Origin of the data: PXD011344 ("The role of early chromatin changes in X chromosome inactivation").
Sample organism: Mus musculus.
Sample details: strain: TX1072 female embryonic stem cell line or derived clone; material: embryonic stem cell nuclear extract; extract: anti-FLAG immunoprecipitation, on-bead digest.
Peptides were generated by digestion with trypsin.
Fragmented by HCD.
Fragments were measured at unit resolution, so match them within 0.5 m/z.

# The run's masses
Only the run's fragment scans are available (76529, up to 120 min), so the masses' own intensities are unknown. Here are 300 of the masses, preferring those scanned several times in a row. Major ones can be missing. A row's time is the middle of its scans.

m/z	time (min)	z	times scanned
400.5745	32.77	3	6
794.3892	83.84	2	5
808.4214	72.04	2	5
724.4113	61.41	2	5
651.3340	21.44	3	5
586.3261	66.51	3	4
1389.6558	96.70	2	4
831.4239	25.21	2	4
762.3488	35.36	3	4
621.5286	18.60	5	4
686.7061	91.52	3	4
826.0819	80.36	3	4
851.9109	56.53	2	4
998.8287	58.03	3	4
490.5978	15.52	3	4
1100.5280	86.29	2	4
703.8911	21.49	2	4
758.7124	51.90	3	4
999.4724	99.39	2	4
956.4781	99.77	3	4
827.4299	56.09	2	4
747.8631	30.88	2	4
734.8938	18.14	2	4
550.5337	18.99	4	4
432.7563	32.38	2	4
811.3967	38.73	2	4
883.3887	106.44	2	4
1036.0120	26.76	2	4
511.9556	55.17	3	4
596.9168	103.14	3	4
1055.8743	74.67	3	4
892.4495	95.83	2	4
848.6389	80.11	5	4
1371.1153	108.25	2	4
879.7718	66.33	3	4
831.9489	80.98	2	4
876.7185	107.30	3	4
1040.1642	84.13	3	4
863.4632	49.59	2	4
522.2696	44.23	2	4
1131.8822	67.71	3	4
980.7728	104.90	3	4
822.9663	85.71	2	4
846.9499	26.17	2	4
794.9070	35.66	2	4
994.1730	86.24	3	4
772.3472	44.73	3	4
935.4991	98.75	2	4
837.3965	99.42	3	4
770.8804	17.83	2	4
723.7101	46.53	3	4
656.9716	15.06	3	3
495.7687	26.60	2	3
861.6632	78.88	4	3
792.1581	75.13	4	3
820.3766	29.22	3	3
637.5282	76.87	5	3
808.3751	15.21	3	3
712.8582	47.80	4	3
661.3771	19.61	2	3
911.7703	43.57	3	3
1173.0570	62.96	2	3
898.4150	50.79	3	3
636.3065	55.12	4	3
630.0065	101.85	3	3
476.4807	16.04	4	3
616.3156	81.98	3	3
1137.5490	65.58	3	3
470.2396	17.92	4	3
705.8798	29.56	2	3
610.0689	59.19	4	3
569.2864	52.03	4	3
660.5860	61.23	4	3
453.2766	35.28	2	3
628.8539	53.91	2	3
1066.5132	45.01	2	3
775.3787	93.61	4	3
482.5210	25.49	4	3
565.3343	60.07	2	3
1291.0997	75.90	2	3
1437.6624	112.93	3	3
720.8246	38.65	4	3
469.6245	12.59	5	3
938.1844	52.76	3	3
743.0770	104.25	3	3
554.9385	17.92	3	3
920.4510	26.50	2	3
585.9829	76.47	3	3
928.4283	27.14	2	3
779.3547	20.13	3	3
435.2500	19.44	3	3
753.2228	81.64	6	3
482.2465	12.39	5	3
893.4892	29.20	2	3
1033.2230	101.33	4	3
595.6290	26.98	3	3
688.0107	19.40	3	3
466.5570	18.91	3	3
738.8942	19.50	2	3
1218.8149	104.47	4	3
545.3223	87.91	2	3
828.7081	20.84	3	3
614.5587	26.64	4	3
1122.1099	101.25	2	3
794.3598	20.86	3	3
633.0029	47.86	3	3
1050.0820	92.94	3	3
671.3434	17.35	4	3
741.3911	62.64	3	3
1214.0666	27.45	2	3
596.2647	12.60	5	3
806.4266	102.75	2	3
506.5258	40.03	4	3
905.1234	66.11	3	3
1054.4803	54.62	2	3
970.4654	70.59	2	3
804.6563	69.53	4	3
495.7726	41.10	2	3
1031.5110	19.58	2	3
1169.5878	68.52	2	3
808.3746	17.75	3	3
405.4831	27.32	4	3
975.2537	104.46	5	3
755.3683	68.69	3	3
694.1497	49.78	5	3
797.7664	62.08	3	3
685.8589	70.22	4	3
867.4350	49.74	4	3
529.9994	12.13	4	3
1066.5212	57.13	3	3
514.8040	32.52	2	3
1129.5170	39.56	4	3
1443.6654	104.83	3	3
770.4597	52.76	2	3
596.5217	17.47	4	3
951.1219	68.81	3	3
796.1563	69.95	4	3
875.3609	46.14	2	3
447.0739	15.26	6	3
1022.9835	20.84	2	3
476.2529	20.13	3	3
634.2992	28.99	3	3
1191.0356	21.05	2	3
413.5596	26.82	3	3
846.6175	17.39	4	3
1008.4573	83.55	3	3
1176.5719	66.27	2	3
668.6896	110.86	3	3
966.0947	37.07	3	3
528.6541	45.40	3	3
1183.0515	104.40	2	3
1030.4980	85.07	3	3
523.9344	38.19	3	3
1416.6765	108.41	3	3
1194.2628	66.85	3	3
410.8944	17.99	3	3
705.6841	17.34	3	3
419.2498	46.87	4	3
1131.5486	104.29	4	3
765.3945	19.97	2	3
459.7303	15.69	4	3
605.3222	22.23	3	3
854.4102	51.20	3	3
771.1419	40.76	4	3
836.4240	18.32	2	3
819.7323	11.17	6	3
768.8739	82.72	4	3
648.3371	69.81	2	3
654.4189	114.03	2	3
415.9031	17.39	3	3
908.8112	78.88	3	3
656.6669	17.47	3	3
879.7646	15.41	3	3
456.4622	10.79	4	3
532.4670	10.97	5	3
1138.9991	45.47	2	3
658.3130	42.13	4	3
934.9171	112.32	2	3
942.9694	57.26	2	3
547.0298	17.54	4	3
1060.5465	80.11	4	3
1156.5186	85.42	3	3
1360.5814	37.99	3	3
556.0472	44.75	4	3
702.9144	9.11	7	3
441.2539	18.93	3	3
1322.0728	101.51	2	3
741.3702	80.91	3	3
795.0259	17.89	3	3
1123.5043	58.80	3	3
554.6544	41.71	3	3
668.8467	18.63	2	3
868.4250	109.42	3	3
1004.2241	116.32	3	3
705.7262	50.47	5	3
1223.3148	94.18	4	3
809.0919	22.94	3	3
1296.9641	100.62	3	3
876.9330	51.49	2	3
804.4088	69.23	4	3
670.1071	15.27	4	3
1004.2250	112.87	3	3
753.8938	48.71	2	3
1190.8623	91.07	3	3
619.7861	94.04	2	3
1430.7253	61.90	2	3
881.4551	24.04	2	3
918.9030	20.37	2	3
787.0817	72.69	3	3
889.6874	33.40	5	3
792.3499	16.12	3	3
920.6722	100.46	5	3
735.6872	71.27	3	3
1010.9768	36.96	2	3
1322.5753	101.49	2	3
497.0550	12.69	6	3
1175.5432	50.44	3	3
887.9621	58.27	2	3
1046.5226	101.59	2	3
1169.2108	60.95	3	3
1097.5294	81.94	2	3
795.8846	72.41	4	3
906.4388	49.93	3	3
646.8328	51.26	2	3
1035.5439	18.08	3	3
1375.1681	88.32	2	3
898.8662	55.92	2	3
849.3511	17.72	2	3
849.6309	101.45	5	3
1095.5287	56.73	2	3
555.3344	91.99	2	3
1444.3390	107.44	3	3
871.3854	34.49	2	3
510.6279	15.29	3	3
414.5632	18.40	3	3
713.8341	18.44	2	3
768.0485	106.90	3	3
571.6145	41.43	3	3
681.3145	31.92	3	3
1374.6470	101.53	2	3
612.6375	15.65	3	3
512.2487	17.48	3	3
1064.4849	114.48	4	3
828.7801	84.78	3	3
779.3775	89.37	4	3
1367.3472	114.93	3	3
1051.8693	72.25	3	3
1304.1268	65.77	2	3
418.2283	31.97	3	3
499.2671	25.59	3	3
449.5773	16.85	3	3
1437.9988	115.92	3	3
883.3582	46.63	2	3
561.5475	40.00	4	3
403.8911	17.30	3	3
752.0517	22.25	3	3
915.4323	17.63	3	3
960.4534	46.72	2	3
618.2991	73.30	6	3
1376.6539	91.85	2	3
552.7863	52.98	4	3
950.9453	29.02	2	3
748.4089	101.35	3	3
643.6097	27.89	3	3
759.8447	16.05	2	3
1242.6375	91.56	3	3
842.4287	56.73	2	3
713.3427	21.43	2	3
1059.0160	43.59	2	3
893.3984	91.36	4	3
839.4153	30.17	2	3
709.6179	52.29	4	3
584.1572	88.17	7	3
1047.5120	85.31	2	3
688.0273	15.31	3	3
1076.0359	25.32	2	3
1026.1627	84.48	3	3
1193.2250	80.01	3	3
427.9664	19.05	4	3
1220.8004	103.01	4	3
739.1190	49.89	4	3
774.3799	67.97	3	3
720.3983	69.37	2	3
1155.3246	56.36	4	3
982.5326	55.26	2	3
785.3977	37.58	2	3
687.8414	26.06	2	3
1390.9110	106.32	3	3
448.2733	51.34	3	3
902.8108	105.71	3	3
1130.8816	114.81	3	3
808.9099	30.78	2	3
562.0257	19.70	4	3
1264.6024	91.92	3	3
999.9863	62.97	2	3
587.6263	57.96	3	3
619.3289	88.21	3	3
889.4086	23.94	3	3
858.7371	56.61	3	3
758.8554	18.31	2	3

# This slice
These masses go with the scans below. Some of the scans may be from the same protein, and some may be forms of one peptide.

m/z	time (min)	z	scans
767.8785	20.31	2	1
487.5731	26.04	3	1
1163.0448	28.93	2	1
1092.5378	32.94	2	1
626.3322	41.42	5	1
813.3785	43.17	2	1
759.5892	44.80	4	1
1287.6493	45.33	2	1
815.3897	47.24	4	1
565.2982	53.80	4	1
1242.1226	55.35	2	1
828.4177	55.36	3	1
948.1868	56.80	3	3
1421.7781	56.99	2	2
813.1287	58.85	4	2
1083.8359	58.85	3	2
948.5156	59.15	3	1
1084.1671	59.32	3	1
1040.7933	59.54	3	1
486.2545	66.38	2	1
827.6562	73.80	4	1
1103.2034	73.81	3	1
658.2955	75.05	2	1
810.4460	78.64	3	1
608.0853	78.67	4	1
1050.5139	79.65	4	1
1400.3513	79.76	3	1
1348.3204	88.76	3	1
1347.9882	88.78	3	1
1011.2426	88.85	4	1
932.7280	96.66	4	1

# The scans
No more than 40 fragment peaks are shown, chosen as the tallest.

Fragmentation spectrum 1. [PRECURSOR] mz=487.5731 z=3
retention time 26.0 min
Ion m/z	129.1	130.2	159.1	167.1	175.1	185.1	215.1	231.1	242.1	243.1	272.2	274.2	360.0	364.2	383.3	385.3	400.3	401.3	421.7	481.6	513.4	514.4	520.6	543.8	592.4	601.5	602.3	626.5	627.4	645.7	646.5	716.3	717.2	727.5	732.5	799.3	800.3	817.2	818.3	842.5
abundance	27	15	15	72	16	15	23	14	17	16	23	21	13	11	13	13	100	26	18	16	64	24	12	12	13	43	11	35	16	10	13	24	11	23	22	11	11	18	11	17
Proposed peptide: QMDDEDTLLPRK [firm, 99%]
Protein: DENN domain-containing protein 2B (Dennd2b, Q924W7)
Fragment ions: 400.3 [y3+] | 513.4 [y4+] | 626.5 [y5+] | 727.5 [y6+] | 364.2 [y6++] | 842.5 [y7+] | 421.7 [y7++] | 543.8 [y9++] | 601.5 [y10++] | 129.1 [y1-H2O+] | 383.3 [y3-NH3+] | 242.1 [b2-H2O+] | 716.3 [b6-H2O+] | 481.6 [precursor-H2O+++] | 401.3 [y3+ iso1] | 514.4 [y4+ iso1] | 627.4 [y5+ iso1] | 717.2 [b6-H2O+ iso1]

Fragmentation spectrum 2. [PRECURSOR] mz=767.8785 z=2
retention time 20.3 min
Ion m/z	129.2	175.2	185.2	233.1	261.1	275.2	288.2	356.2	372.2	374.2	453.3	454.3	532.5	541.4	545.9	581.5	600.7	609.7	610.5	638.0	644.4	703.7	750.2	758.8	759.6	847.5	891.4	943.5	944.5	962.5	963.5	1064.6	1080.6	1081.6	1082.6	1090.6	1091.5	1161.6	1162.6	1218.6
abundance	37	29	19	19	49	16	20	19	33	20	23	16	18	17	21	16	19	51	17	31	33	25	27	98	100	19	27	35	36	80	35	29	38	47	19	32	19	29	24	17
Proposed peptide: EMLAKDLEESQGGK [firm, 99%]
Protein: Kazrin (Kazn, Q69ZS8)
Fragment ions: 847.5 [y8+] | 962.5 [y9+] | 1090.6 [y10+] | 545.9 [y10++] | 1161.6 [y11+] | 581.5 [y11++] | 703.7 [y13++] | 374.2 [b3+] | 129.2 [y1-H2O+] | 372.2 [y4-NH3+] | 356.2 [b3-H2O+] | 233.1 [a2+] | 261.1 [b2+ or y3+] | 638.0 [y12++ or b11++] | 758.8 [precursor-H2O++] | 963.5 [y9+ iso1] | 1091.5 [y10+ iso1] | 1162.6 [y11+ iso1]

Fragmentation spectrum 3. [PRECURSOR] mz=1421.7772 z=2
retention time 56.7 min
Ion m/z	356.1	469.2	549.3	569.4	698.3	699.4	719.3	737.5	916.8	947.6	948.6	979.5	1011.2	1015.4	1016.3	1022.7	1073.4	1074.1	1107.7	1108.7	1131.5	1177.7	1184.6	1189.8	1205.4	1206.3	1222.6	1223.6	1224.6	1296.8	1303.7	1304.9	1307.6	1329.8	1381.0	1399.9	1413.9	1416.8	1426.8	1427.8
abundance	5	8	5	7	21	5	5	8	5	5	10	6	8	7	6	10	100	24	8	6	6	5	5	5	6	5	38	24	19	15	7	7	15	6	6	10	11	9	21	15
Proposed peptide: TKPSNGLPPSPTPAAPPPLPSTPAPPVTR [good, 90%]
Protein: DENN domain-containing protein 2B (Dennd2b, Q924W7)
Fragment ions: 569.4 [y5+] | 737.5 [y7+] | 1022.7 [y10+] | 1329.8 [y13+] | 1426.8 [y14+] | 1073.4 [y22++] | 1307.6 [y27++] | 698.3 [b7+] | 979.5 [b10+] | 1177.7 [b12+] | 1416.8 [b15+] | 1399.9 [b15-NH3+] | 699.4 [b7+ iso1] | 1427.8 [y14+ iso1]

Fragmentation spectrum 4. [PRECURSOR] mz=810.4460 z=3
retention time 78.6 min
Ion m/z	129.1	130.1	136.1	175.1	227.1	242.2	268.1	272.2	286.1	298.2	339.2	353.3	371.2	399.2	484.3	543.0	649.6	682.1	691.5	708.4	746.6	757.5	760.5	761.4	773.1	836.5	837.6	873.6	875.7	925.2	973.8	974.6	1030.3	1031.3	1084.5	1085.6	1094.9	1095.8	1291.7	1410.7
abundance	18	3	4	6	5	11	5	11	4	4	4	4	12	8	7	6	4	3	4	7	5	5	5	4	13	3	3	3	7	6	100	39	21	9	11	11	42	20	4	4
Proposed peptide: LKELPVEEALMVNLGSDRFIR [good, 90%]
Protein: DENN domain-containing protein 2B (Dennd2b, Q924W7)
Fragment ions: 175.1 [y1+] | 746.6 [y13++] | 875.7 [y15++] | 925.2 [y16++] | 973.8 [y17++] | 649.6 [y17+++] | 1030.3 [y18++] | 1094.9 [y19++] | 773.1 [y20+++] | 242.2 [b2+] | 371.2 [b3+] | 484.3 [b4+] | 353.3 [b3-H2O+]

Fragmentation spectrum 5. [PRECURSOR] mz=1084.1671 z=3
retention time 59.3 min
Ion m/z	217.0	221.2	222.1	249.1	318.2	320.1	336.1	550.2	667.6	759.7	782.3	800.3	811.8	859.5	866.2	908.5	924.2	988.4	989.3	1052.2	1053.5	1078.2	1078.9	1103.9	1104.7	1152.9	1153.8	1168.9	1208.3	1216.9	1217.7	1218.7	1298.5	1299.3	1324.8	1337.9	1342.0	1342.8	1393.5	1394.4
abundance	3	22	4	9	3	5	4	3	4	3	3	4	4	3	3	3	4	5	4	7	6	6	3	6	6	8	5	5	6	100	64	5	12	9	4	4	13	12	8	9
Proposed peptide: TFSECSYPETEEEAEALPGRDSLYRLEK as its M+1 isotope [fair, 65%]
Protein: DENN domain-containing protein 2B (Dennd2b, Q924W7), if the peptide is right
Fragment ions: 908.5 [y7+] | 667.6 [y11++] | 859.5 [y15++] | 924.2 [y16++] | 988.4 [y17++] | 1103.9 [y19++] | 1216.9 [y21++] | 1298.5 [y22++] | 1342.0 [y23++] | 1393.5 [y24++] | 249.1 [b2+] | 336.1 [b3+] | 318.2 [b3-H2O+] | 550.2 [b5-H2O+] | 800.3 [b7-H2O+] | 221.2 [a2+]

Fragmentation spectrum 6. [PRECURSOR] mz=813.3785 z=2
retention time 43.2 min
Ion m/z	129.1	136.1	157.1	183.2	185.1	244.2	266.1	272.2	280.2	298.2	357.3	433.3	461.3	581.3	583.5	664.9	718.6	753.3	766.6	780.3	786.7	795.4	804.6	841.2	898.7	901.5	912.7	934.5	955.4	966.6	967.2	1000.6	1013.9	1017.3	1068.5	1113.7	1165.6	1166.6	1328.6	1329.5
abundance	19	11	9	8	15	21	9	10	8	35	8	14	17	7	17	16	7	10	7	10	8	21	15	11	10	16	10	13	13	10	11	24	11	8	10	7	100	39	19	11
Proposed peptide: SPIYPLSDSETSACR [good, 90%]
Protein: DENN domain-containing protein 2B (Dennd2b, Q924W7)
Fragment ions: 753.3 [y7+] | 955.4 [y9+] | 1068.5 [y10+] | 1165.6 [y11+] | 583.5 [y11++] | 1328.6 [y12+] | 664.9 [y12++] | 185.1 [b2+] | 298.2 [b3+] | 461.3 [b4+] | 280.2 [b3-H2O+] | 433.3 [a4+] | 157.1 [a2+ or y1-H2O+] | 804.6 [precursor-H2O++] | 136.1 [Imm-Y] | 1166.6 [y11+ iso1] | 1329.5 [y12+ iso1]

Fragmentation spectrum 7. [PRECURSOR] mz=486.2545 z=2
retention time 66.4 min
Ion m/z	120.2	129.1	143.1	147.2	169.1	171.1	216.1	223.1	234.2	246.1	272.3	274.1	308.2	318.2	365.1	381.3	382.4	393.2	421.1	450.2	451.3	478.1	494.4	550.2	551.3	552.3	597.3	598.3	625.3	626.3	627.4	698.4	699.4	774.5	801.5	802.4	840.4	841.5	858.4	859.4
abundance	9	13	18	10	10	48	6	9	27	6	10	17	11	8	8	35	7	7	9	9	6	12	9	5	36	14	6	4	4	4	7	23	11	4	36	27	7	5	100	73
Proposed peptide: LGCFGLFSK [firm, 98%]
Protein: DENN domain-containing protein 2B (Dennd2b, Q924W7) (or a close relative)
Fragment ions: 147.2 [y1+] | 234.2 [y2+] | 381.3 [y3+] | 494.4 [y4+] | 551.3 [y5+] | 698.4 [y6+] | 801.5 [y7+] | 858.4 [y8+] | 171.1 [b2+] | 274.1 [b3+] | 129.1 [y1-H2O+] | 216.1 [y2-H2O+] | 840.4 [y8-H2O+] | 143.1 [a2+] | 246.1 [a3+] | 393.2 [a4+] | 450.2 [a5+] | 120.2 [Imm-F] | 382.4 [y3+ iso1] | 552.3 [y5+ iso1] | 699.4 [y6+ iso1]

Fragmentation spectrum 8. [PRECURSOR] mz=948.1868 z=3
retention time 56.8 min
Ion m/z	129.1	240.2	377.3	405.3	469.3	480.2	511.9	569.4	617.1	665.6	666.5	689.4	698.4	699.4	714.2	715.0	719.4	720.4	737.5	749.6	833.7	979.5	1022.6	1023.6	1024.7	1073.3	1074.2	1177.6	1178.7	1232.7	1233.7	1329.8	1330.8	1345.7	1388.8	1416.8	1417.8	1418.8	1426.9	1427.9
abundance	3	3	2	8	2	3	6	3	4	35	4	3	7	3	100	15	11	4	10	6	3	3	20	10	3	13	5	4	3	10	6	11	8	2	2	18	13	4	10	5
The same neutral mass as scan 3, at another charge and at about the same time. Recurring here: scan 3's b12+, b15+, y5+, y7+, y10+, y13+, y14+ and y22++.
Proposed peptide: TKPSNGLPPSPTPAAPPPLPSTPAPPVTR [good, 90%]
Protein: DENN domain-containing protein 2B (Dennd2b, Q924W7)
Fragment ions: 569.4 [y5+] | 737.5 [y7+] | 1022.6 [y10+] | 511.9 [y10++] | 1232.7 [y12+] | 1329.8 [y13+] | 665.6 [y13++] | 1426.9 [y14+] | 714.2 [y14++] | 749.6 [y15++] | 833.7 [y17++] | 1073.3 [y22++] | 698.4 [b7+] | 979.5 [b10+] | 1177.6 [b12+] | 1345.7 [b14+] | 1416.8 [b15+] | 719.4 [y7-H2O+] | 699.4 [b7+ iso1] | 720.4 [y7-H2O+ iso1] | 1023.6 [y10+ iso1] | 1178.7 [b12+ iso1] | 1233.7 [y12+ iso1] | 1330.8 [y13+ iso1] | 1417.8 [b15+ iso1] | 1427.9 [y14+ iso1]

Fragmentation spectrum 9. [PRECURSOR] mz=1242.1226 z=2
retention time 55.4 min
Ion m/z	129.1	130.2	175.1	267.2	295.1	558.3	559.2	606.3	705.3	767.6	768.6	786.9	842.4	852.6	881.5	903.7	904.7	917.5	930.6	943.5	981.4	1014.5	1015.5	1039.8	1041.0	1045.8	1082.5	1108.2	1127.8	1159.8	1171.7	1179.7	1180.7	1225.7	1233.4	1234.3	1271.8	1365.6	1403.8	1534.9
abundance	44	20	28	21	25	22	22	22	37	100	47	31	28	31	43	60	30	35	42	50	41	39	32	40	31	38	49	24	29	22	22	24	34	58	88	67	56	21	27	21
Proposed peptide: FFVETVGHYSLFLTHSEKGER [firm, 99%]
Protein: DENN domain-containing protein 2B (Dennd2b, Q924W7)
Fragment ions: 175.1 [y1+] | 705.3 [y6+] | 842.4 [y7+] | 943.5 [y8+] | 1403.8 [y12+] | 852.6 [y14++] | 930.6 [y16++] | 981.4 [y17++] | 1045.8 [y18++] | 295.1 [b2+] | 917.5 [b8+] | 1159.8 [y20-H2O++] | 606.3 [b5-H2O+] | 267.2 [a2+] | 1233.4 [precursor-H2O++]

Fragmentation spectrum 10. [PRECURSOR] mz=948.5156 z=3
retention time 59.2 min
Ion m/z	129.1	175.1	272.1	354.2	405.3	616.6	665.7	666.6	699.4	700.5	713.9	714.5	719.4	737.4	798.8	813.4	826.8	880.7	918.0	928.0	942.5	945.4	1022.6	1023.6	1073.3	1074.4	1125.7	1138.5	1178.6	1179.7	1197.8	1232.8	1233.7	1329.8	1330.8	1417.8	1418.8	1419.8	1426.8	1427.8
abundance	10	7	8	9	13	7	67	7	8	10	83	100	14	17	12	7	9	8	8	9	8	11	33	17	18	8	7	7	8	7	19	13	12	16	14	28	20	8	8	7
Compared with scan 3, this peptide measures about 0.99 Da heavier. Shared peaks include that scan's y7+, y10+, y13+, y14+ and y22++.
Proposed peptide: TKPSN[+0.9840]GLPPSPTPAAPPPLPSTPAPPVTR [fair, 80%]
Protein: DENN domain-containing protein 2B (Dennd2b, Q924W7), if the peptide is right
Fragment ions: 175.1 [y1+] | 737.4 [y7+] | 1022.6 [y10+] | 1232.8 [y12+] | 1329.8 [y13+] | 665.7 [y13++] | 1426.8 [y14+] | 713.9 [y14++] | 1073.3 [y22++] | 699.4 [b7+] | 1178.6 [b12+] | 1417.8 [b15+] | 1138.5 [b24++] | 719.4 [y7-H2O+] | 700.5 [b15-H2O++] | 942.5 [precursor-H2O+++] | 1023.6 [y10+ iso1] | 1179.7 [b12+ iso1] | 1233.7 [y12+ iso1] | 1330.8 [y13+ iso1] | 1418.8 [b15+ iso1] | 1427.8 [y14+ iso1]

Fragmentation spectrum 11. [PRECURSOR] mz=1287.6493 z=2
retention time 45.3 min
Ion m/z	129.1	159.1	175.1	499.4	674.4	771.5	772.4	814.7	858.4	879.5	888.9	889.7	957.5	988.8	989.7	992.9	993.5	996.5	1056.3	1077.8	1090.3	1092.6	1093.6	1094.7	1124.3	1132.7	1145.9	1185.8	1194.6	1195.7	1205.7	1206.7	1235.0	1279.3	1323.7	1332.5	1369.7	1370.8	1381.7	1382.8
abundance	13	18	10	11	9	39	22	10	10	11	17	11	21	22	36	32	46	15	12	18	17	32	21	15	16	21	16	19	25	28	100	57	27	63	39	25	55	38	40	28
Proposed peptide: HSRNPSLLGQDPSPETSPPICTLK [good, 90%]
Protein: DENN domain-containing protein 2B (Dennd2b, Q924W7)
Fragment ions: 674.4 [y6+] | 771.5 [y7+] | 858.4 [y8+] | 1185.8 [y11+] | 1369.7 [y13+] | 1205.7 [b11+] | 1056.3 [b20++] | 129.1 [y1-H2O+] | 772.4 [y7+ iso1] | 1206.7 [b11+ iso1] | 1370.8 [y13+ iso1]

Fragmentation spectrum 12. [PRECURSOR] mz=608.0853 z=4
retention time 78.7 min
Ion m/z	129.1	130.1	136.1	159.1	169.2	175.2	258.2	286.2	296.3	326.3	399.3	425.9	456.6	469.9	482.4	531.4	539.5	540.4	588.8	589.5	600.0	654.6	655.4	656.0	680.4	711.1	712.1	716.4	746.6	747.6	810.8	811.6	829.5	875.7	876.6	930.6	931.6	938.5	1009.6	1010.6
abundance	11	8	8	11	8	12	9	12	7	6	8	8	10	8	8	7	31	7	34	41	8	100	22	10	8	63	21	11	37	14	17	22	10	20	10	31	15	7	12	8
The same neutral mass as scan 4, in a different charge state and at about the same time. Recurring here: scan 4's y1+, y13++ and y15++.
Proposed peptide: LKELPVEEALMVNLGSDRFIR [firm, 99%]
Protein: DENN domain-containing protein 2B (Dennd2b, Q924W7)
Fragment ions: 175.2 [y1+] | 296.3 [y4++] | 425.9 [y7++] | 482.4 [y8++] | 539.5 [y9++] | 588.8 [y10++] | 654.6 [y11++] | 711.1 [y12++] | 746.6 [y13++] | 875.7 [y15++] | 680.4 [b6+] | 938.5 [b8+] | 469.9 [b8++] | 1009.6 [b9+] | 1010.6 [b9+ iso1]

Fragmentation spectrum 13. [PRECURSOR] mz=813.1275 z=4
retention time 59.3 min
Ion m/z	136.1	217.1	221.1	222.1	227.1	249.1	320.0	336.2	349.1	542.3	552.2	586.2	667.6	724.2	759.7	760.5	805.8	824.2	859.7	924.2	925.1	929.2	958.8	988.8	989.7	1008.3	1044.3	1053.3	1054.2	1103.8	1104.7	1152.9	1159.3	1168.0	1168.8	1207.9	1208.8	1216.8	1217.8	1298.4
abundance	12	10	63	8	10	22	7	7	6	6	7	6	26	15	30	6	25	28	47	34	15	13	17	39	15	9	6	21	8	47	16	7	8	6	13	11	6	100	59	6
Proposed peptide: TFSECSYPETEEEAEALPGRDSLYRLEK [firm, 99%]
Protein: DENN domain-containing protein 2B (Dennd2b, Q924W7)
Fragment ions: 667.6 [y11++] | 724.2 [y12++] | 759.7 [y13++] | 824.2 [y14++] | 859.7 [y15++] | 924.2 [y16++] | 988.8 [y17++] | 1053.3 [y18++] | 1103.8 [y19++] | 1168.0 [y20++] | 1216.8 [y21++] | 1298.4 [y22++] | 929.2 [y24+++] | 249.1 [b2+] | 336.2 [b3+] | 958.8 [b17++] | 1159.3 [y20-H2O++] | 1207.9 [y21-H2O++] | 221.1 [a2+] | 136.1 [Imm-Y]

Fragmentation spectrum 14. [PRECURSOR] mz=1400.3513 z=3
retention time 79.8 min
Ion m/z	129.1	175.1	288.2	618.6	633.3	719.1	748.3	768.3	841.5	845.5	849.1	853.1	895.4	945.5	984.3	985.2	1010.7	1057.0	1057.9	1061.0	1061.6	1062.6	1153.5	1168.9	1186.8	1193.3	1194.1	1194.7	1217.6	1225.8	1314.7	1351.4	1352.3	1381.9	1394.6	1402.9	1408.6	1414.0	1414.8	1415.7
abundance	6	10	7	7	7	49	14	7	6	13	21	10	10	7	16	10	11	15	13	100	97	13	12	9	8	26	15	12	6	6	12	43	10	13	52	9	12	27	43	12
Proposed peptide: RHSHDDMMLLAQLSLPSSPSSLNEDSLSTTSELLSSRR as its M+1 isotope [speculative, 20%] or RHSHDDMMLLAQ[+0.9840]LSLPSSPSSLNEDSLSTTSELLSSRR [speculative, 15%] or RHSHDDMMLLAQLSLPSSPSSLN[+0.9840]EDSLSTTSELLSSRR [speculative, 10%]
Protein: DENN domain-containing protein 2B (Dennd2b, Q924W7), if the peptide is right
Fragment ions for the first candidate: 175.1 [y1+] | 1225.8 [y23++] | 633.3 [b5+] | 748.3 [b6+] | 1010.7 [b18++] | 1381.9 [b25++] | 129.1 [a1+] | 1194.1 [b22-NH3++ or b22-H2O++]

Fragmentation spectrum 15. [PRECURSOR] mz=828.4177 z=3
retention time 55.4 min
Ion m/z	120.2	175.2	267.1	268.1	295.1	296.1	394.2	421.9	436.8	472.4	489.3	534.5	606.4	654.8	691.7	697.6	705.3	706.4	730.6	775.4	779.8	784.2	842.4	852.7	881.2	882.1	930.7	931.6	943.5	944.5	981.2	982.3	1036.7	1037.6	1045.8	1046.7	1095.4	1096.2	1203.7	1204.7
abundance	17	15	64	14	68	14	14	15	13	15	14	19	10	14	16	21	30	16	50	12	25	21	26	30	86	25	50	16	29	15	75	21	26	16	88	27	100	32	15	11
Same neutral mass as scan 9, in a different charge state and at about the same time. Recurring here: that scan's y1+, y6+, y7+, y8+, y14++, y16++, y17++ and y18++.
Proposed peptide: FFVETVGHYSLFLTHSEKGER [firm, 99%]
Protein: DENN domain-containing protein 2B (Dennd2b, Q924W7)
Fragment ions: 175.2 [y1+] | 489.3 [y4+] | 705.3 [y6+] | 842.4 [y7+] | 421.9 [y7++] | 943.5 [y8+] | 1203.7 [y10+] | 784.2 [y13++] | 852.7 [y14++] | 881.2 [y15++] | 930.7 [y16++] | 981.2 [y17++] | 1045.8 [y18++] | 697.6 [y18+++] | 1095.4 [y19++] | 730.6 [y19+++] | 295.1 [b2+] | 394.2 [b3+] | 1036.7 [y18-H2O++] | 606.4 [b5-H2O+] | 267.1 [a2+] | 120.2 [Imm-F] | 706.4 [y6+ iso1] | 944.5 [y8+ iso1] | 1204.7 [y10+ iso1]

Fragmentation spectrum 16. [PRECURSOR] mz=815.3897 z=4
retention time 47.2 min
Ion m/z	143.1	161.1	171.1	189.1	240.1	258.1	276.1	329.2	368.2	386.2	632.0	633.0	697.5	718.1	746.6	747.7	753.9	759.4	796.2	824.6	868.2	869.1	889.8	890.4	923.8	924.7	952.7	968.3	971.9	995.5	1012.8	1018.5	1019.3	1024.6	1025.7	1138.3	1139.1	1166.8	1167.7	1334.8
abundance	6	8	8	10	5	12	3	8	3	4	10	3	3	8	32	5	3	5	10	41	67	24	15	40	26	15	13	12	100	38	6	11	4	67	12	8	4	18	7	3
Proposed peptide: STSAGSTPTHGPQDSLSGVGGDVQEAFAQGTRR [firm, 99%]
Protein: Dystrobrevin beta (Dtnb, O70585)
Fragment ions: 632.0 [y11++] | 718.1 [y13++] | 746.6 [y14++] | 796.2 [y15++] | 824.6 [y16++] | 868.2 [y17++] | 968.3 [y19++] | 1138.3 [y22++] | 759.4 [y22+++] | 1166.8 [y23++] | 889.8 [y26+++] | 923.8 [y27+++] | 952.7 [y28+++] | 971.9 [y29+++] | 995.5 [y30+++] | 1024.6 [y31+++] | 189.1 [b2+] | 276.1 [b3+] | 171.1 [b2-H2O+] | 258.1 [b3-H2O+] | 329.2 [b4-H2O+] | 386.2 [b5-H2O+] | 753.9 [b16-H2O++] | 161.1 [a2+] | 1018.5 [y9-NH3+ or y31-H2O+++]

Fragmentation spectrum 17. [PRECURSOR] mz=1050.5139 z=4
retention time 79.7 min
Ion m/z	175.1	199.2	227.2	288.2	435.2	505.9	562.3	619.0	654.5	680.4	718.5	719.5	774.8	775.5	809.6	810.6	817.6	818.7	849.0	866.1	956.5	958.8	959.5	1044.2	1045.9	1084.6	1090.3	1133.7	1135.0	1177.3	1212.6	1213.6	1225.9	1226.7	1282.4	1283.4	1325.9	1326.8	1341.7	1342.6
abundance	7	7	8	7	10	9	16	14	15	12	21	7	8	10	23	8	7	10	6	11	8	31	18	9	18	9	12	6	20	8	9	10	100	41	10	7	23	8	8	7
Proposed peptide: RHSHDDMMLLAQ[+0.9840]LSLPSSPSSLNEDSLSTTSELLSSRR [speculative, 15%] or RHSHDDMMLLAQLSLPSSPSSLN[+0.9840]EDSLSTTSELLSSRR [speculative, 10%] or RHSHDDMMLLAQLSLPSSPSSLNEDSLSTTSELLSSRR as its M+1 isotope [speculative, 5%]
Protein: DENN domain-containing protein 2B (Dennd2b, Q924W7), if the peptide is right
Fragment ions for the first candidate: 175.1 [y1+] | 1090.3 [y20++] | 1133.7 [y21++] | 1177.3 [y22++] | 1225.9 [y23++] | 817.6 [y23+++] | 1282.4 [y24++] | 1325.9 [y25++] | 505.9 [b8++] | 562.3 [b9++] | 654.5 [b11++] | 775.5 [b13++] | 818.7 [b14++] | 619.0 [b10++ or y11++] | 958.8 [y27-H2O+++ or b17-H2O++]

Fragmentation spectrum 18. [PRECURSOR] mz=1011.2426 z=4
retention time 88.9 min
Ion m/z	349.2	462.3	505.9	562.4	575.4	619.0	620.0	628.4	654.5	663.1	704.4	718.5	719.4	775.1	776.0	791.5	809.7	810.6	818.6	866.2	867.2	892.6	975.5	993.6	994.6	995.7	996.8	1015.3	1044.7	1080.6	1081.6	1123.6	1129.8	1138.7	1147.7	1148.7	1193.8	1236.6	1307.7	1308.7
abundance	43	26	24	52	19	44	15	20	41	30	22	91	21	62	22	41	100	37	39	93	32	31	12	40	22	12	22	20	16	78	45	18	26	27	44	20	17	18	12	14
Proposed peptide: RHSHDDMMLLAQLSLPSSPSSLNEDSLSTTSELLSSR [good, 90%]
Protein: DENN domain-containing protein 2B (Dennd2b, Q924W7)
Fragment ions: 349.2 [y3+] | 462.3 [y4+] | 575.4 [y5+] | 704.4 [y6+] | 791.5 [y7+] | 892.6 [y8+] | 993.6 [y9+] | 1080.6 [y10+] | 1147.7 [y22++] | 505.9 [b8++] | 1123.6 [b9+] | 562.4 [b9++] | 1236.6 [b10+] | 619.0 [b10++] | 1307.7 [b11+] | 654.5 [b11++] | 718.5 [b12++] | 775.1 [b13++] | 818.6 [b14++] | 975.5 [y9-H2O+] | 1138.7 [y22-H2O++] | 1193.8 [y11+ or b22-H2O++] | 994.6 [y9+ iso1] | 1081.6 [y10+ iso1]

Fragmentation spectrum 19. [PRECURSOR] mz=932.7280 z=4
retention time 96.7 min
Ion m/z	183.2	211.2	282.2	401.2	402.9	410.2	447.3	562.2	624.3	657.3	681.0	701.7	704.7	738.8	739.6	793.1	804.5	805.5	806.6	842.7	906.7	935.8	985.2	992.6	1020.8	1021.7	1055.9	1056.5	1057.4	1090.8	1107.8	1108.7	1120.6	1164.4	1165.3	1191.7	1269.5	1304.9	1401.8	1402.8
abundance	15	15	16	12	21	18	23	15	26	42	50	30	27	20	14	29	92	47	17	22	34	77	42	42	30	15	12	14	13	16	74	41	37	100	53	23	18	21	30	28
Proposed peptide: REDQKETVQGAVQDVEGVAACLPLAQSTPFLGAGSR [firm, 99%]
Protein: DENN domain-containing protein 2B (Dennd2b, Q924W7)
Fragment ions: 447.3 [y5+] | 804.5 [y8+] | 402.9 [y8++] | 992.6 [y10+] | 1120.6 [y11+] | 1191.7 [y12+] | 1401.8 [y14+] | 701.7 [y14++] | 401.2 [b3+] | 793.1 [b14++] | 842.7 [b15++] | 935.8 [b17++] | 985.2 [b18++] | 1020.8 [b19++] | 681.0 [b19+++] | 1056.5 [b20++] | 704.7 [b20+++] | 1107.8 [b21++] | 738.8 [b21+++] | 1164.4 [b22++] | 1269.5 [b24++] | 1304.9 [b25++] | 657.3 [b18+++ or b5+] | 805.5 [y8+ iso1] | 1402.8 [y14+ iso1]

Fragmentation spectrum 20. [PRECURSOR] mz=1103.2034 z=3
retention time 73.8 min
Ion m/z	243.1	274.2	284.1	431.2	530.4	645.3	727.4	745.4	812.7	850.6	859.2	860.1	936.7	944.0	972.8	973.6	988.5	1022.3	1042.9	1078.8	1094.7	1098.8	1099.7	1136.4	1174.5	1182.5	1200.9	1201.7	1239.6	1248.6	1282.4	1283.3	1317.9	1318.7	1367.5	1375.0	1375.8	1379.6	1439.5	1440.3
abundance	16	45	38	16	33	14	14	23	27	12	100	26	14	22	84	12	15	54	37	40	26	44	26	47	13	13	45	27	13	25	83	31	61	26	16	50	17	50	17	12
Proposed peptide: STLEENAYEDIVGGLPKENPYEDVDLKNR [firm, 99%]
Protein: DENN domain-containing protein 2B (Dennd2b, Q924W7)
Fragment ions: 530.4 [y4+] | 645.3 [y5+] | 988.5 [y8+] | 1248.6 [y10+] | 944.0 [y16++] | 972.8 [y17++] | 1022.3 [y18++] | 1078.8 [y19++] | 1136.4 [y20++] | 1200.9 [y21++] | 1282.4 [y22++] | 1317.9 [y23++] | 1375.0 [y24++] | 1439.5 [y25++] | 431.2 [b4+] | 745.4 [b7+] | 284.1 [b3-H2O+] | 274.2 [a3+] | 727.4 [b7-H2O+ or y6-NH3+] | 859.2 [y14++ or y7+]

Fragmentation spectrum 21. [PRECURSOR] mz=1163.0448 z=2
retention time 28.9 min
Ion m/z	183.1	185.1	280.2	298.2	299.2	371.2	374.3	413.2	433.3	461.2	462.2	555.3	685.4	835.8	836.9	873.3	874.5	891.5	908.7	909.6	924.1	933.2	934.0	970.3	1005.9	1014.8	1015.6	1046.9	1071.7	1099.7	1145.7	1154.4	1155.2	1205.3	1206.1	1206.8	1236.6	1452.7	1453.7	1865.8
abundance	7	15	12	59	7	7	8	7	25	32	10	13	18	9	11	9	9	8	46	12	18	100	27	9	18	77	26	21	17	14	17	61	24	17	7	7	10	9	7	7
Compared with scan 6, this peptide measures about 699.33 Da heavier. Shared peaks include scan 6's b2+, b3+ and b4+. Shifted by that mass, divided by the ion's charge: that scan's y7+ to 1452.7 (y13+ here), y11++ to 933.2 (y17++ here), y12++ to 1014.8 (y18++ here).
Proposed peptide: SPIYPLSDSETSACRYPSHSK [firm, 99%]
Protein: DENN domain-containing protein 2B (Dennd2b, Q924W7)
Fragment ions: 371.2 [y3+] | 555.3 [y5+] | 874.5 [y7+] | 1236.6 [y11+] | 1452.7 [y13+] | 933.2 [y17++] | 1014.8 [y18++] | 185.1 [b2+] | 298.2 [b3+] | 461.2 [b4+] | 873.3 [b8+] | 924.1 [y17-H2O++] | 280.2 [b3-H2O+] | 433.3 [a4+] | 1154.4 [precursor-H2O++] | 462.2 [b4+ iso1] | 1453.7 [y13+ iso1]

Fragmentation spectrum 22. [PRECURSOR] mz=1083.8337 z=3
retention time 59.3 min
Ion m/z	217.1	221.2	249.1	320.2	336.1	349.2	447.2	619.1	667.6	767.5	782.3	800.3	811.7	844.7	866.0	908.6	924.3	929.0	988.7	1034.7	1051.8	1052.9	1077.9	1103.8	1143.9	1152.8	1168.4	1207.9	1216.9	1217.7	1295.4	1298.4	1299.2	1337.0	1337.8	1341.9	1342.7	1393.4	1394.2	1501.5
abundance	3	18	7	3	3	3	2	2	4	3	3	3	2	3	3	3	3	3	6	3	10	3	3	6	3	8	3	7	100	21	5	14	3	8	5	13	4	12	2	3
The same neutral mass as scan 13, at another charge and at about the same time. Recurring here: scan 13's b3+, y11++, y16++, y17++, y19++, y20++, y21++ and y22++.
Proposed peptide: TFSECSYPETEEEAEALPGRDSLYRLEK [firm, 99%]
Protein: DENN domain-containing protein 2B (Dennd2b, Q924W7)
Fragment ions: 908.6 [y7+] | 619.1 [y10++] | 667.6 [y11++] | 924.3 [y16++] | 988.7 [y17++] | 1103.8 [y19++] | 1168.4 [y20++] | 1216.9 [y21++] | 811.7 [y21+++] | 1298.4 [y22++] | 866.0 [y22+++] | 1341.9 [y23++] | 1393.4 [y24++] | 1501.5 [y26++] | 249.1 [b2+] | 336.1 [b3+] | 447.2 [b4-H2O+] | 800.3 [b7-H2O+] | 221.2 [a2+] | 1077.9 [precursor-H2O+++]

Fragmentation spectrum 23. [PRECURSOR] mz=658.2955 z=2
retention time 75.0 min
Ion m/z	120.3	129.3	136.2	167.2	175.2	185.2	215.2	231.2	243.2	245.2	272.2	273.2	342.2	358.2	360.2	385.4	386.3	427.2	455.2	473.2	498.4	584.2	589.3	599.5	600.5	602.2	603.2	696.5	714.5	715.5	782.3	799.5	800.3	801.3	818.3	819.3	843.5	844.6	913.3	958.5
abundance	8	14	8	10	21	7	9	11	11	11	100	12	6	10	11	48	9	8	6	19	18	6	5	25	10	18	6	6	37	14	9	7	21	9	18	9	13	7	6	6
Proposed peptide: [-17.0265]-QMDDEDTLLPR [firm, 99%]
Protein: DENN domain-containing protein 2B (Dennd2b, Q924W7)
Fragment ions: 175.2 [y1+] | 272.2 [y2+] | 385.4 [y3+] | 498.4 [y4+] | 599.5 [y5+] | 714.5 [y6+] | 843.5 [y7+] | 958.5 [y8+] | 243.2 [b2+] | 358.2 [b3+] | 473.2 [b4+] | 602.2 [b5+] | 818.3 [b7+] | 696.5 [y6-H2O+] | 455.2 [b4-H2O+] | 584.2 [b5-H2O+] | 800.3 [b7-H2O+] | 913.3 [b8-H2O+] | 215.2 [a2+] | 386.3 [y3+ iso1] | 600.5 [y5+ iso1] | 603.2 [b5+ iso1] | 715.5 [y6+ iso1] | 819.3 [b7+ iso1] | 844.6 [y7+ iso1]

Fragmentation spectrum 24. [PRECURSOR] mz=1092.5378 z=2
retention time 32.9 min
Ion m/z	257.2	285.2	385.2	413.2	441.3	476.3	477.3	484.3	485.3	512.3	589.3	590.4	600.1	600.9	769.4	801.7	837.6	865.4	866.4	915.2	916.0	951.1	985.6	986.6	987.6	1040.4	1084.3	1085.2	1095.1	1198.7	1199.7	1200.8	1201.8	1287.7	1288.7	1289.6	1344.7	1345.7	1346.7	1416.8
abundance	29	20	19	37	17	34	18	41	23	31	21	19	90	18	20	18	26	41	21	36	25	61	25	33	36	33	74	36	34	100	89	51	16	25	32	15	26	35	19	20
Proposed peptide: AGGVAGVAGEAGPPLDREGSASMK [good, 90%]
Protein: DENN domain-containing protein 2B (Dennd2b, Q924W7)
Fragment ions: 865.4 [y8+] | 1287.7 [y12+] | 1344.7 [y13+] | 801.7 [y16++] | 915.2 [y19++] | 285.2 [b4+] | 413.2 [b6+] | 512.3 [b7+] | 769.4 [b10+] | 257.2 [a4+] | 385.2 [a6+] | 484.3 [a7+] | 866.4 [y8+ iso1]

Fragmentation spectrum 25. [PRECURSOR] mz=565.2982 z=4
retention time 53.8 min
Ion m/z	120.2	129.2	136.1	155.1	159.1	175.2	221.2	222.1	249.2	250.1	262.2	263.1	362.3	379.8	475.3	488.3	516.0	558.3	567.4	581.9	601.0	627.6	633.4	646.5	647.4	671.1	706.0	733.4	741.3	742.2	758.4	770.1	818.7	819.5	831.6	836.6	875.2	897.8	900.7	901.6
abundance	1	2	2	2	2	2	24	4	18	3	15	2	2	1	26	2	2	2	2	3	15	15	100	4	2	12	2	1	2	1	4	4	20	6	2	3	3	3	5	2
Proposed peptide: TFLPGAGNEVLELRRPMDSR [good, 90%]
Protein: DENN domain-containing protein 2B (Dennd2b, Q924W7)
Fragment ions: 262.2 [y2+] | 836.6 [y14++] | 558.3 [y14+++] | 581.9 [y15+++] | 900.7 [y16++] | 601.0 [y16+++] | 633.4 [y17+++] | 249.2 [b2+] | 362.3 [b3+] | 758.4 [b8+] | 818.7 [b15-H2O++] | 221.2 [a2+] | 671.1 [y18+++ or b13++]

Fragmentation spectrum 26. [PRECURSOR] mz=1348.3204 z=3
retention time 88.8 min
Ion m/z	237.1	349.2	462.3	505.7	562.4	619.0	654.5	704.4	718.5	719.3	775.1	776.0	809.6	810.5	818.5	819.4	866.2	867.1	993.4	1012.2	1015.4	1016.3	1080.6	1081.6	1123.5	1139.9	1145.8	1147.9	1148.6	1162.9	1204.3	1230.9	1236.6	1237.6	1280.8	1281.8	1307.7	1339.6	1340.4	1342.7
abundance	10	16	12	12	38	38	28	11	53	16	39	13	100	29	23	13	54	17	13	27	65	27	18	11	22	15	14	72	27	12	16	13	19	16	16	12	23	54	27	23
Proposed peptide: RHSHDDMMLLAQLSLPSSPSSLNEDSLSTTSELLSSR as its M+1 isotope [good, 85%]
Protein: DENN domain-containing protein 2B (Dennd2b, Q924W7)
Fragment ions: 349.2 [y3+] | 462.3 [y4+] | 704.4 [y6+] | 1080.6 [y10+] | 1280.8 [y12+] | 1012.2 [y19++] | 1147.9 [y22++] | 1204.3 [y23++] | 505.7 [b8++] | 1123.5 [b9+] | 562.4 [b9++] | 1236.6 [b10+] | 619.0 [b10++] | 1307.7 [b11+] | 654.5 [b11++] | 718.5 [b12++] | 775.1 [b13++] | 818.5 [b14++] | 993.4 [y9+ or b8-NH3+] | 1081.6 [y10+ iso1] | 1237.6 [b10+ iso1] | 1281.8 [y12+ iso1]

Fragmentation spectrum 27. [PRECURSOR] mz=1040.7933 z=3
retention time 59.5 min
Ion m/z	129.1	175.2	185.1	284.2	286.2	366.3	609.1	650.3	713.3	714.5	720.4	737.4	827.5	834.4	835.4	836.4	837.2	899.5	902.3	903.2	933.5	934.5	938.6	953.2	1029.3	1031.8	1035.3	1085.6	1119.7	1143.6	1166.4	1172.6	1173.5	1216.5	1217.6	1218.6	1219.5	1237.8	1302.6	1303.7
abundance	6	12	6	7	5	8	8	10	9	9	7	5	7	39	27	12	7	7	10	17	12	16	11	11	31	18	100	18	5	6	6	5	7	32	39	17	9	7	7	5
Proposed peptide: REGPGSEWSVSEGCPSVGCPSVVPSPCSSEK [good, 90%]
Protein: DENN domain-containing protein 2B (Dennd2b, Q924W7)
Fragment ions: 650.3 [y6+] | 737.4 [y7+] | 834.4 [y8+] | 933.5 [y9+] | 1119.7 [y11+] | 1216.5 [y12+] | 609.1 [y12++] | 286.2 [b2+] | 713.3 [b7+] | 899.5 [b8+] | 1085.6 [b10+] | 1172.6 [b11+] | 953.2 [b19++] | 720.4 [y7-NH3+] | 1302.6 [y13-NH3+] | 1035.3 [precursor-H2O+++] | 835.4 [y8+ iso1] | 1303.7 [y13-NH3+ iso1]

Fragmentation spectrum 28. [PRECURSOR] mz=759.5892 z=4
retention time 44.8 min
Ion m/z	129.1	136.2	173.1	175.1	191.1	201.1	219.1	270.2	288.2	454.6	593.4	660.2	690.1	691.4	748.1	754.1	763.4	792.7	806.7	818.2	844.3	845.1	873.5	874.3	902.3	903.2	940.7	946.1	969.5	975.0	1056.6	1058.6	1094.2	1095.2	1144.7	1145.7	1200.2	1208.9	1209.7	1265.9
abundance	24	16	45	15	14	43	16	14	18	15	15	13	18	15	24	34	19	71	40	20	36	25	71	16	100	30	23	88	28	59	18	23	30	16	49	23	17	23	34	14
Proposed peptide: LSMSSLETASLRDENSESESDSDDRFK [good, 90%]
Protein: DENN domain-containing protein 2B (Dennd2b, Q924W7)
Fragment ions: 593.4 [y10++] | 1058.6 [y18++] | 1094.2 [y19++] | 1144.7 [y20++] | 763.4 [y20+++] | 1208.9 [y21++] | 806.7 [y21+++] | 1265.9 [y22++] | 844.3 [y22+++] | 873.5 [y23+++] | 946.1 [y25+++] | 975.0 [y26+++] | 201.1 [b2+] | 748.1 [b7+] | 818.2 [b15++] | 129.1 [y1-H2O+] | 1200.2 [y21-H2O++] | 173.1 [a2+] | 902.3 [y24+++ or b9-H2O+] | 969.5 [y8+ or b18++]

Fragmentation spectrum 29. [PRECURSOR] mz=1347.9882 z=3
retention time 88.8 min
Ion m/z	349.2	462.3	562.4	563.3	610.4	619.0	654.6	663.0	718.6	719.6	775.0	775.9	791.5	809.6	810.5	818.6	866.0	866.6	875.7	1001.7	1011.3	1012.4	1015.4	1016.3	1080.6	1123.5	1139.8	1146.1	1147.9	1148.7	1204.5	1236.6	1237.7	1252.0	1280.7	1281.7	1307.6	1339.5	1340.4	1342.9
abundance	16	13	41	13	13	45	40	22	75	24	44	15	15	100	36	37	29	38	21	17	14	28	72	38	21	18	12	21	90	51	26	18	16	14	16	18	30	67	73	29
Same neutral mass as scan 18, in a different charge state and at about the same time. Shared peaks include that scan's b12++, b13++, b14++, y3+, y4+, y7+, y10+ and y22++.
Proposed peptide: RHSHDDMMLLAQLSLPSSPSSLNEDSLSTTSELLSSR [good, 90%]
Protein: DENN domain-containing protein 2B (Dennd2b, Q924W7)
Fragment ions: 349.2 [y3+] | 462.3 [y4+] | 791.5 [y7+] | 1080.6 [y10+] | 1280.7 [y12+] | 1012.4 [y19++] | 1147.9 [y22++] | 1204.5 [y23++] | 1123.5 [b9+] | 562.4 [b9++] | 1236.6 [b10+] | 619.0 [b10++] | 1307.6 [b11+] | 654.6 [b11++] | 718.6 [b12++] | 775.0 [b13++] | 818.6 [b14++] | 1146.1 [b21++] | 1001.7 [b18-H2O++] | 1237.7 [b10+ iso1]

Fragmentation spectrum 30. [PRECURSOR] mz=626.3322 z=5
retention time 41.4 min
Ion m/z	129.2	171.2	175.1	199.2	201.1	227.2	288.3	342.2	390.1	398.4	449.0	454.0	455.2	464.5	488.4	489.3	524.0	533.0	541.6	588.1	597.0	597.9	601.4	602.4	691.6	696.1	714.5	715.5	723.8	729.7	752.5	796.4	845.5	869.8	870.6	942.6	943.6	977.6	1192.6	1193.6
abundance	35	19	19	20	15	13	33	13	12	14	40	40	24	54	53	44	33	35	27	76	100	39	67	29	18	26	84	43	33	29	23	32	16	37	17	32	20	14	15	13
Proposed peptide: LRLEHEQASQPTPEKAQQNPMLLAELR [firm, 99%]
Protein: Dystrobrevin beta (Dtnb, O70585)
Fragment ions: 175.1 [y1+] | 288.3 [y2+] | 488.4 [y4+] | 601.4 [y5+] | 714.5 [y6+] | 845.5 [y7+] | 942.6 [y8+] | 869.8 [y15++] | 390.1 [b6++] | 454.0 [b7++] | 977.6 [b8+] | 533.0 [b9++] | 1192.6 [b10+] | 597.0 [b10++] | 696.1 [b12++] | 691.6 [b18+++] | 729.7 [b19+++] | 602.4 [y5+ iso1] | 715.5 [y6+ iso1] | 943.6 [y8+ iso1] | 1193.6 [b10+ iso1]

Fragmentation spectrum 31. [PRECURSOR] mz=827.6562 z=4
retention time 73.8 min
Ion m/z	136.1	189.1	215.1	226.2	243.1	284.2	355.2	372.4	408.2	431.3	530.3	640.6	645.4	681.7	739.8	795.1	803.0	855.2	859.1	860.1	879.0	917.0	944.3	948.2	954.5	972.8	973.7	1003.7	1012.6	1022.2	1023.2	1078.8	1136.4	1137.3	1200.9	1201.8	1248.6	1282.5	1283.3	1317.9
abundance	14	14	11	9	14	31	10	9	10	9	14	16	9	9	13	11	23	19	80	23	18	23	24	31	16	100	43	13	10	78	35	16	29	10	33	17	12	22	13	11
Same neutral mass as scan 20, at another charge and at about the same time. The peaks in common include scan 20's y5+, y10+, y16++, y17++, y18++, y20++, y21++ and y23++.
Proposed peptide: STLEENAYEDIVGGLPKENPYEDVDLKNR [firm, 99%]
Protein: DENN domain-containing protein 2B (Dennd2b, Q924W7)
Fragment ions: 530.3 [y4+] | 645.4 [y5+] | 1248.6 [y10+] | 859.1 [y14++] | 944.3 [y16++] | 972.8 [y17++] | 1022.2 [y18++] | 1136.4 [y20++] | 1200.9 [y21++] | 855.2 [y22+++] | 1317.9 [y23++] | 879.0 [y23+++] | 917.0 [y24+++] | 189.1 [b2+] | 431.3 [b4+] | 739.8 [b14++] | 284.2 [b3-H2O+] | 681.7 [y18+++ or y11++] | 1078.8 [y19++ or b20++] | 1282.5 [y22++ or b23++] | 136.1 [Imm-Y]

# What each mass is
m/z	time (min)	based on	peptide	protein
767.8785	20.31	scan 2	EMLAKDLEESQGGK	Kazn
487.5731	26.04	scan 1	QMDDEDTLLPRK	Dennd2b
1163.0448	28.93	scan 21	SPIYPLSDSETSACRYPSHSK	Dennd2b
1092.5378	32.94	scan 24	AGGVAGVAGEAGPPLDREGSASMK	Dennd2b
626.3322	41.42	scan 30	LRLEHEQASQPTPEKAQQNPMLLAELR	Dtnb
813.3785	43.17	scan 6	SPIYPLSDSETSACR	Dennd2b
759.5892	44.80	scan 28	LSMSSLETASLRDENSESESDSDDRFK	Dennd2b
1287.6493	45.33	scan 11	HSRNPSLLGQDPSPETSPPICTLK	Dennd2b
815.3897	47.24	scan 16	STSAGSTPTHGPQDSLSGVGGDVQEAFAQGTRR	Dtnb
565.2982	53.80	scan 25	TFLPGAGNEVLELRRPMDSR	Dennd2b
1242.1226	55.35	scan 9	FFVETVGHYSLFLTHSEKGER	Dennd2b
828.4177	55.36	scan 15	FFVETVGHYSLFLTHSEKGER	Dennd2b
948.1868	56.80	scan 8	TKPSNGLPPSPTPAAPPPLPSTPAPPVTR	Dennd2b
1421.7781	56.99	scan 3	TKPSNGLPPSPTPAAPPPLPSTPAPPVTR	Dennd2b
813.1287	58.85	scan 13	TFSECSYPETEEEAEALPGRDSLYRLEK	Dennd2b
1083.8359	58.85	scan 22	TFSECSYPETEEEAEALPGRDSLYRLEK	Dennd2b
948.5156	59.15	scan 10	TKPSN[+0.9840]GLPPSPTPAAPPPLPSTPAPPVTR (uncertain)	Dennd2b, if the peptide is right
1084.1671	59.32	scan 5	TFSECSYPETEEEAEALPGRDSLYRLEK as its M+1 isotope (uncertain)	Dennd2b, if the peptide is right
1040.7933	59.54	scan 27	REGPGSEWSVSEGCPSVGCPSVVPSPCSSEK	Dennd2b
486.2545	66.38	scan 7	LGCFGLFSK	Dennd2b (or a close relative)
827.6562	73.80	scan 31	STLEENAYEDIVGGLPKENPYEDVDLKNR	Dennd2b
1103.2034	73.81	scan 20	STLEENAYEDIVGGLPKENPYEDVDLKNR	Dennd2b
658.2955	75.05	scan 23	[-17.0265]-QMDDEDTLLPR	Dennd2b
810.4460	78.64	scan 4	LKELPVEEALMVNLGSDRFIR	Dennd2b
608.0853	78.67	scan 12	LKELPVEEALMVNLGSDRFIR	Dennd2b
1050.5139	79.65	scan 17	RHSHDDMMLLAQ[+0.9840]LSLPSSPSSLNEDSLSTTSELLSSRR (only a guess)	Dennd2b, if the peptide is right
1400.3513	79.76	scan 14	RHSHDDMMLLAQLSLPSSPSSLNEDSLSTTSELLSSRR as its M+1 isotope (only a guess)	Dennd2b, if the peptide is right
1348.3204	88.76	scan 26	RHSHDDMMLLAQLSLPSSPSSLNEDSLSTTSELLSSR as its M+1 isotope	Dennd2b
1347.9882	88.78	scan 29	RHSHDDMMLLAQLSLPSSPSSLNEDSLSTTSELLSSR	Dennd2b
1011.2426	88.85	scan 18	RHSHDDMMLLAQLSLPSSPSSLNEDSLSTTSELLSSR	Dennd2b
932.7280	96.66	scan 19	REDQKETVQGAVQDVEGVAACLPLAQSTPFLGAGSR	Dennd2b

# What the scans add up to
- Scans 1, 3, 4, 6, 7, 8, 9, 11, 12, 13, 15, 18, 19, 20, 21, 22, 23, 24, 25, 26, 27, 28, 29 and 31: 17 peptides of DENN domain-containing protein 2B (Dennd2b, Q924W7). These scans cover residues 42-62, 71-94, 110-145, 185-215, 228-255, 335-358, 401-429, 478-506, 569-605, 633-659, 799-807, 846-865, 956-988 and 1030-1050 of its 1134 residues. 1 of the peptides could also come from a close relative. Scans 5, 10, 14 and 17 may belong here too.
- Scans 16 and 30: 2 peptides of Dystrobrevin beta (Dtnb, O70585). These scans cover residues 457-483 and 543-575 of its 659 residues.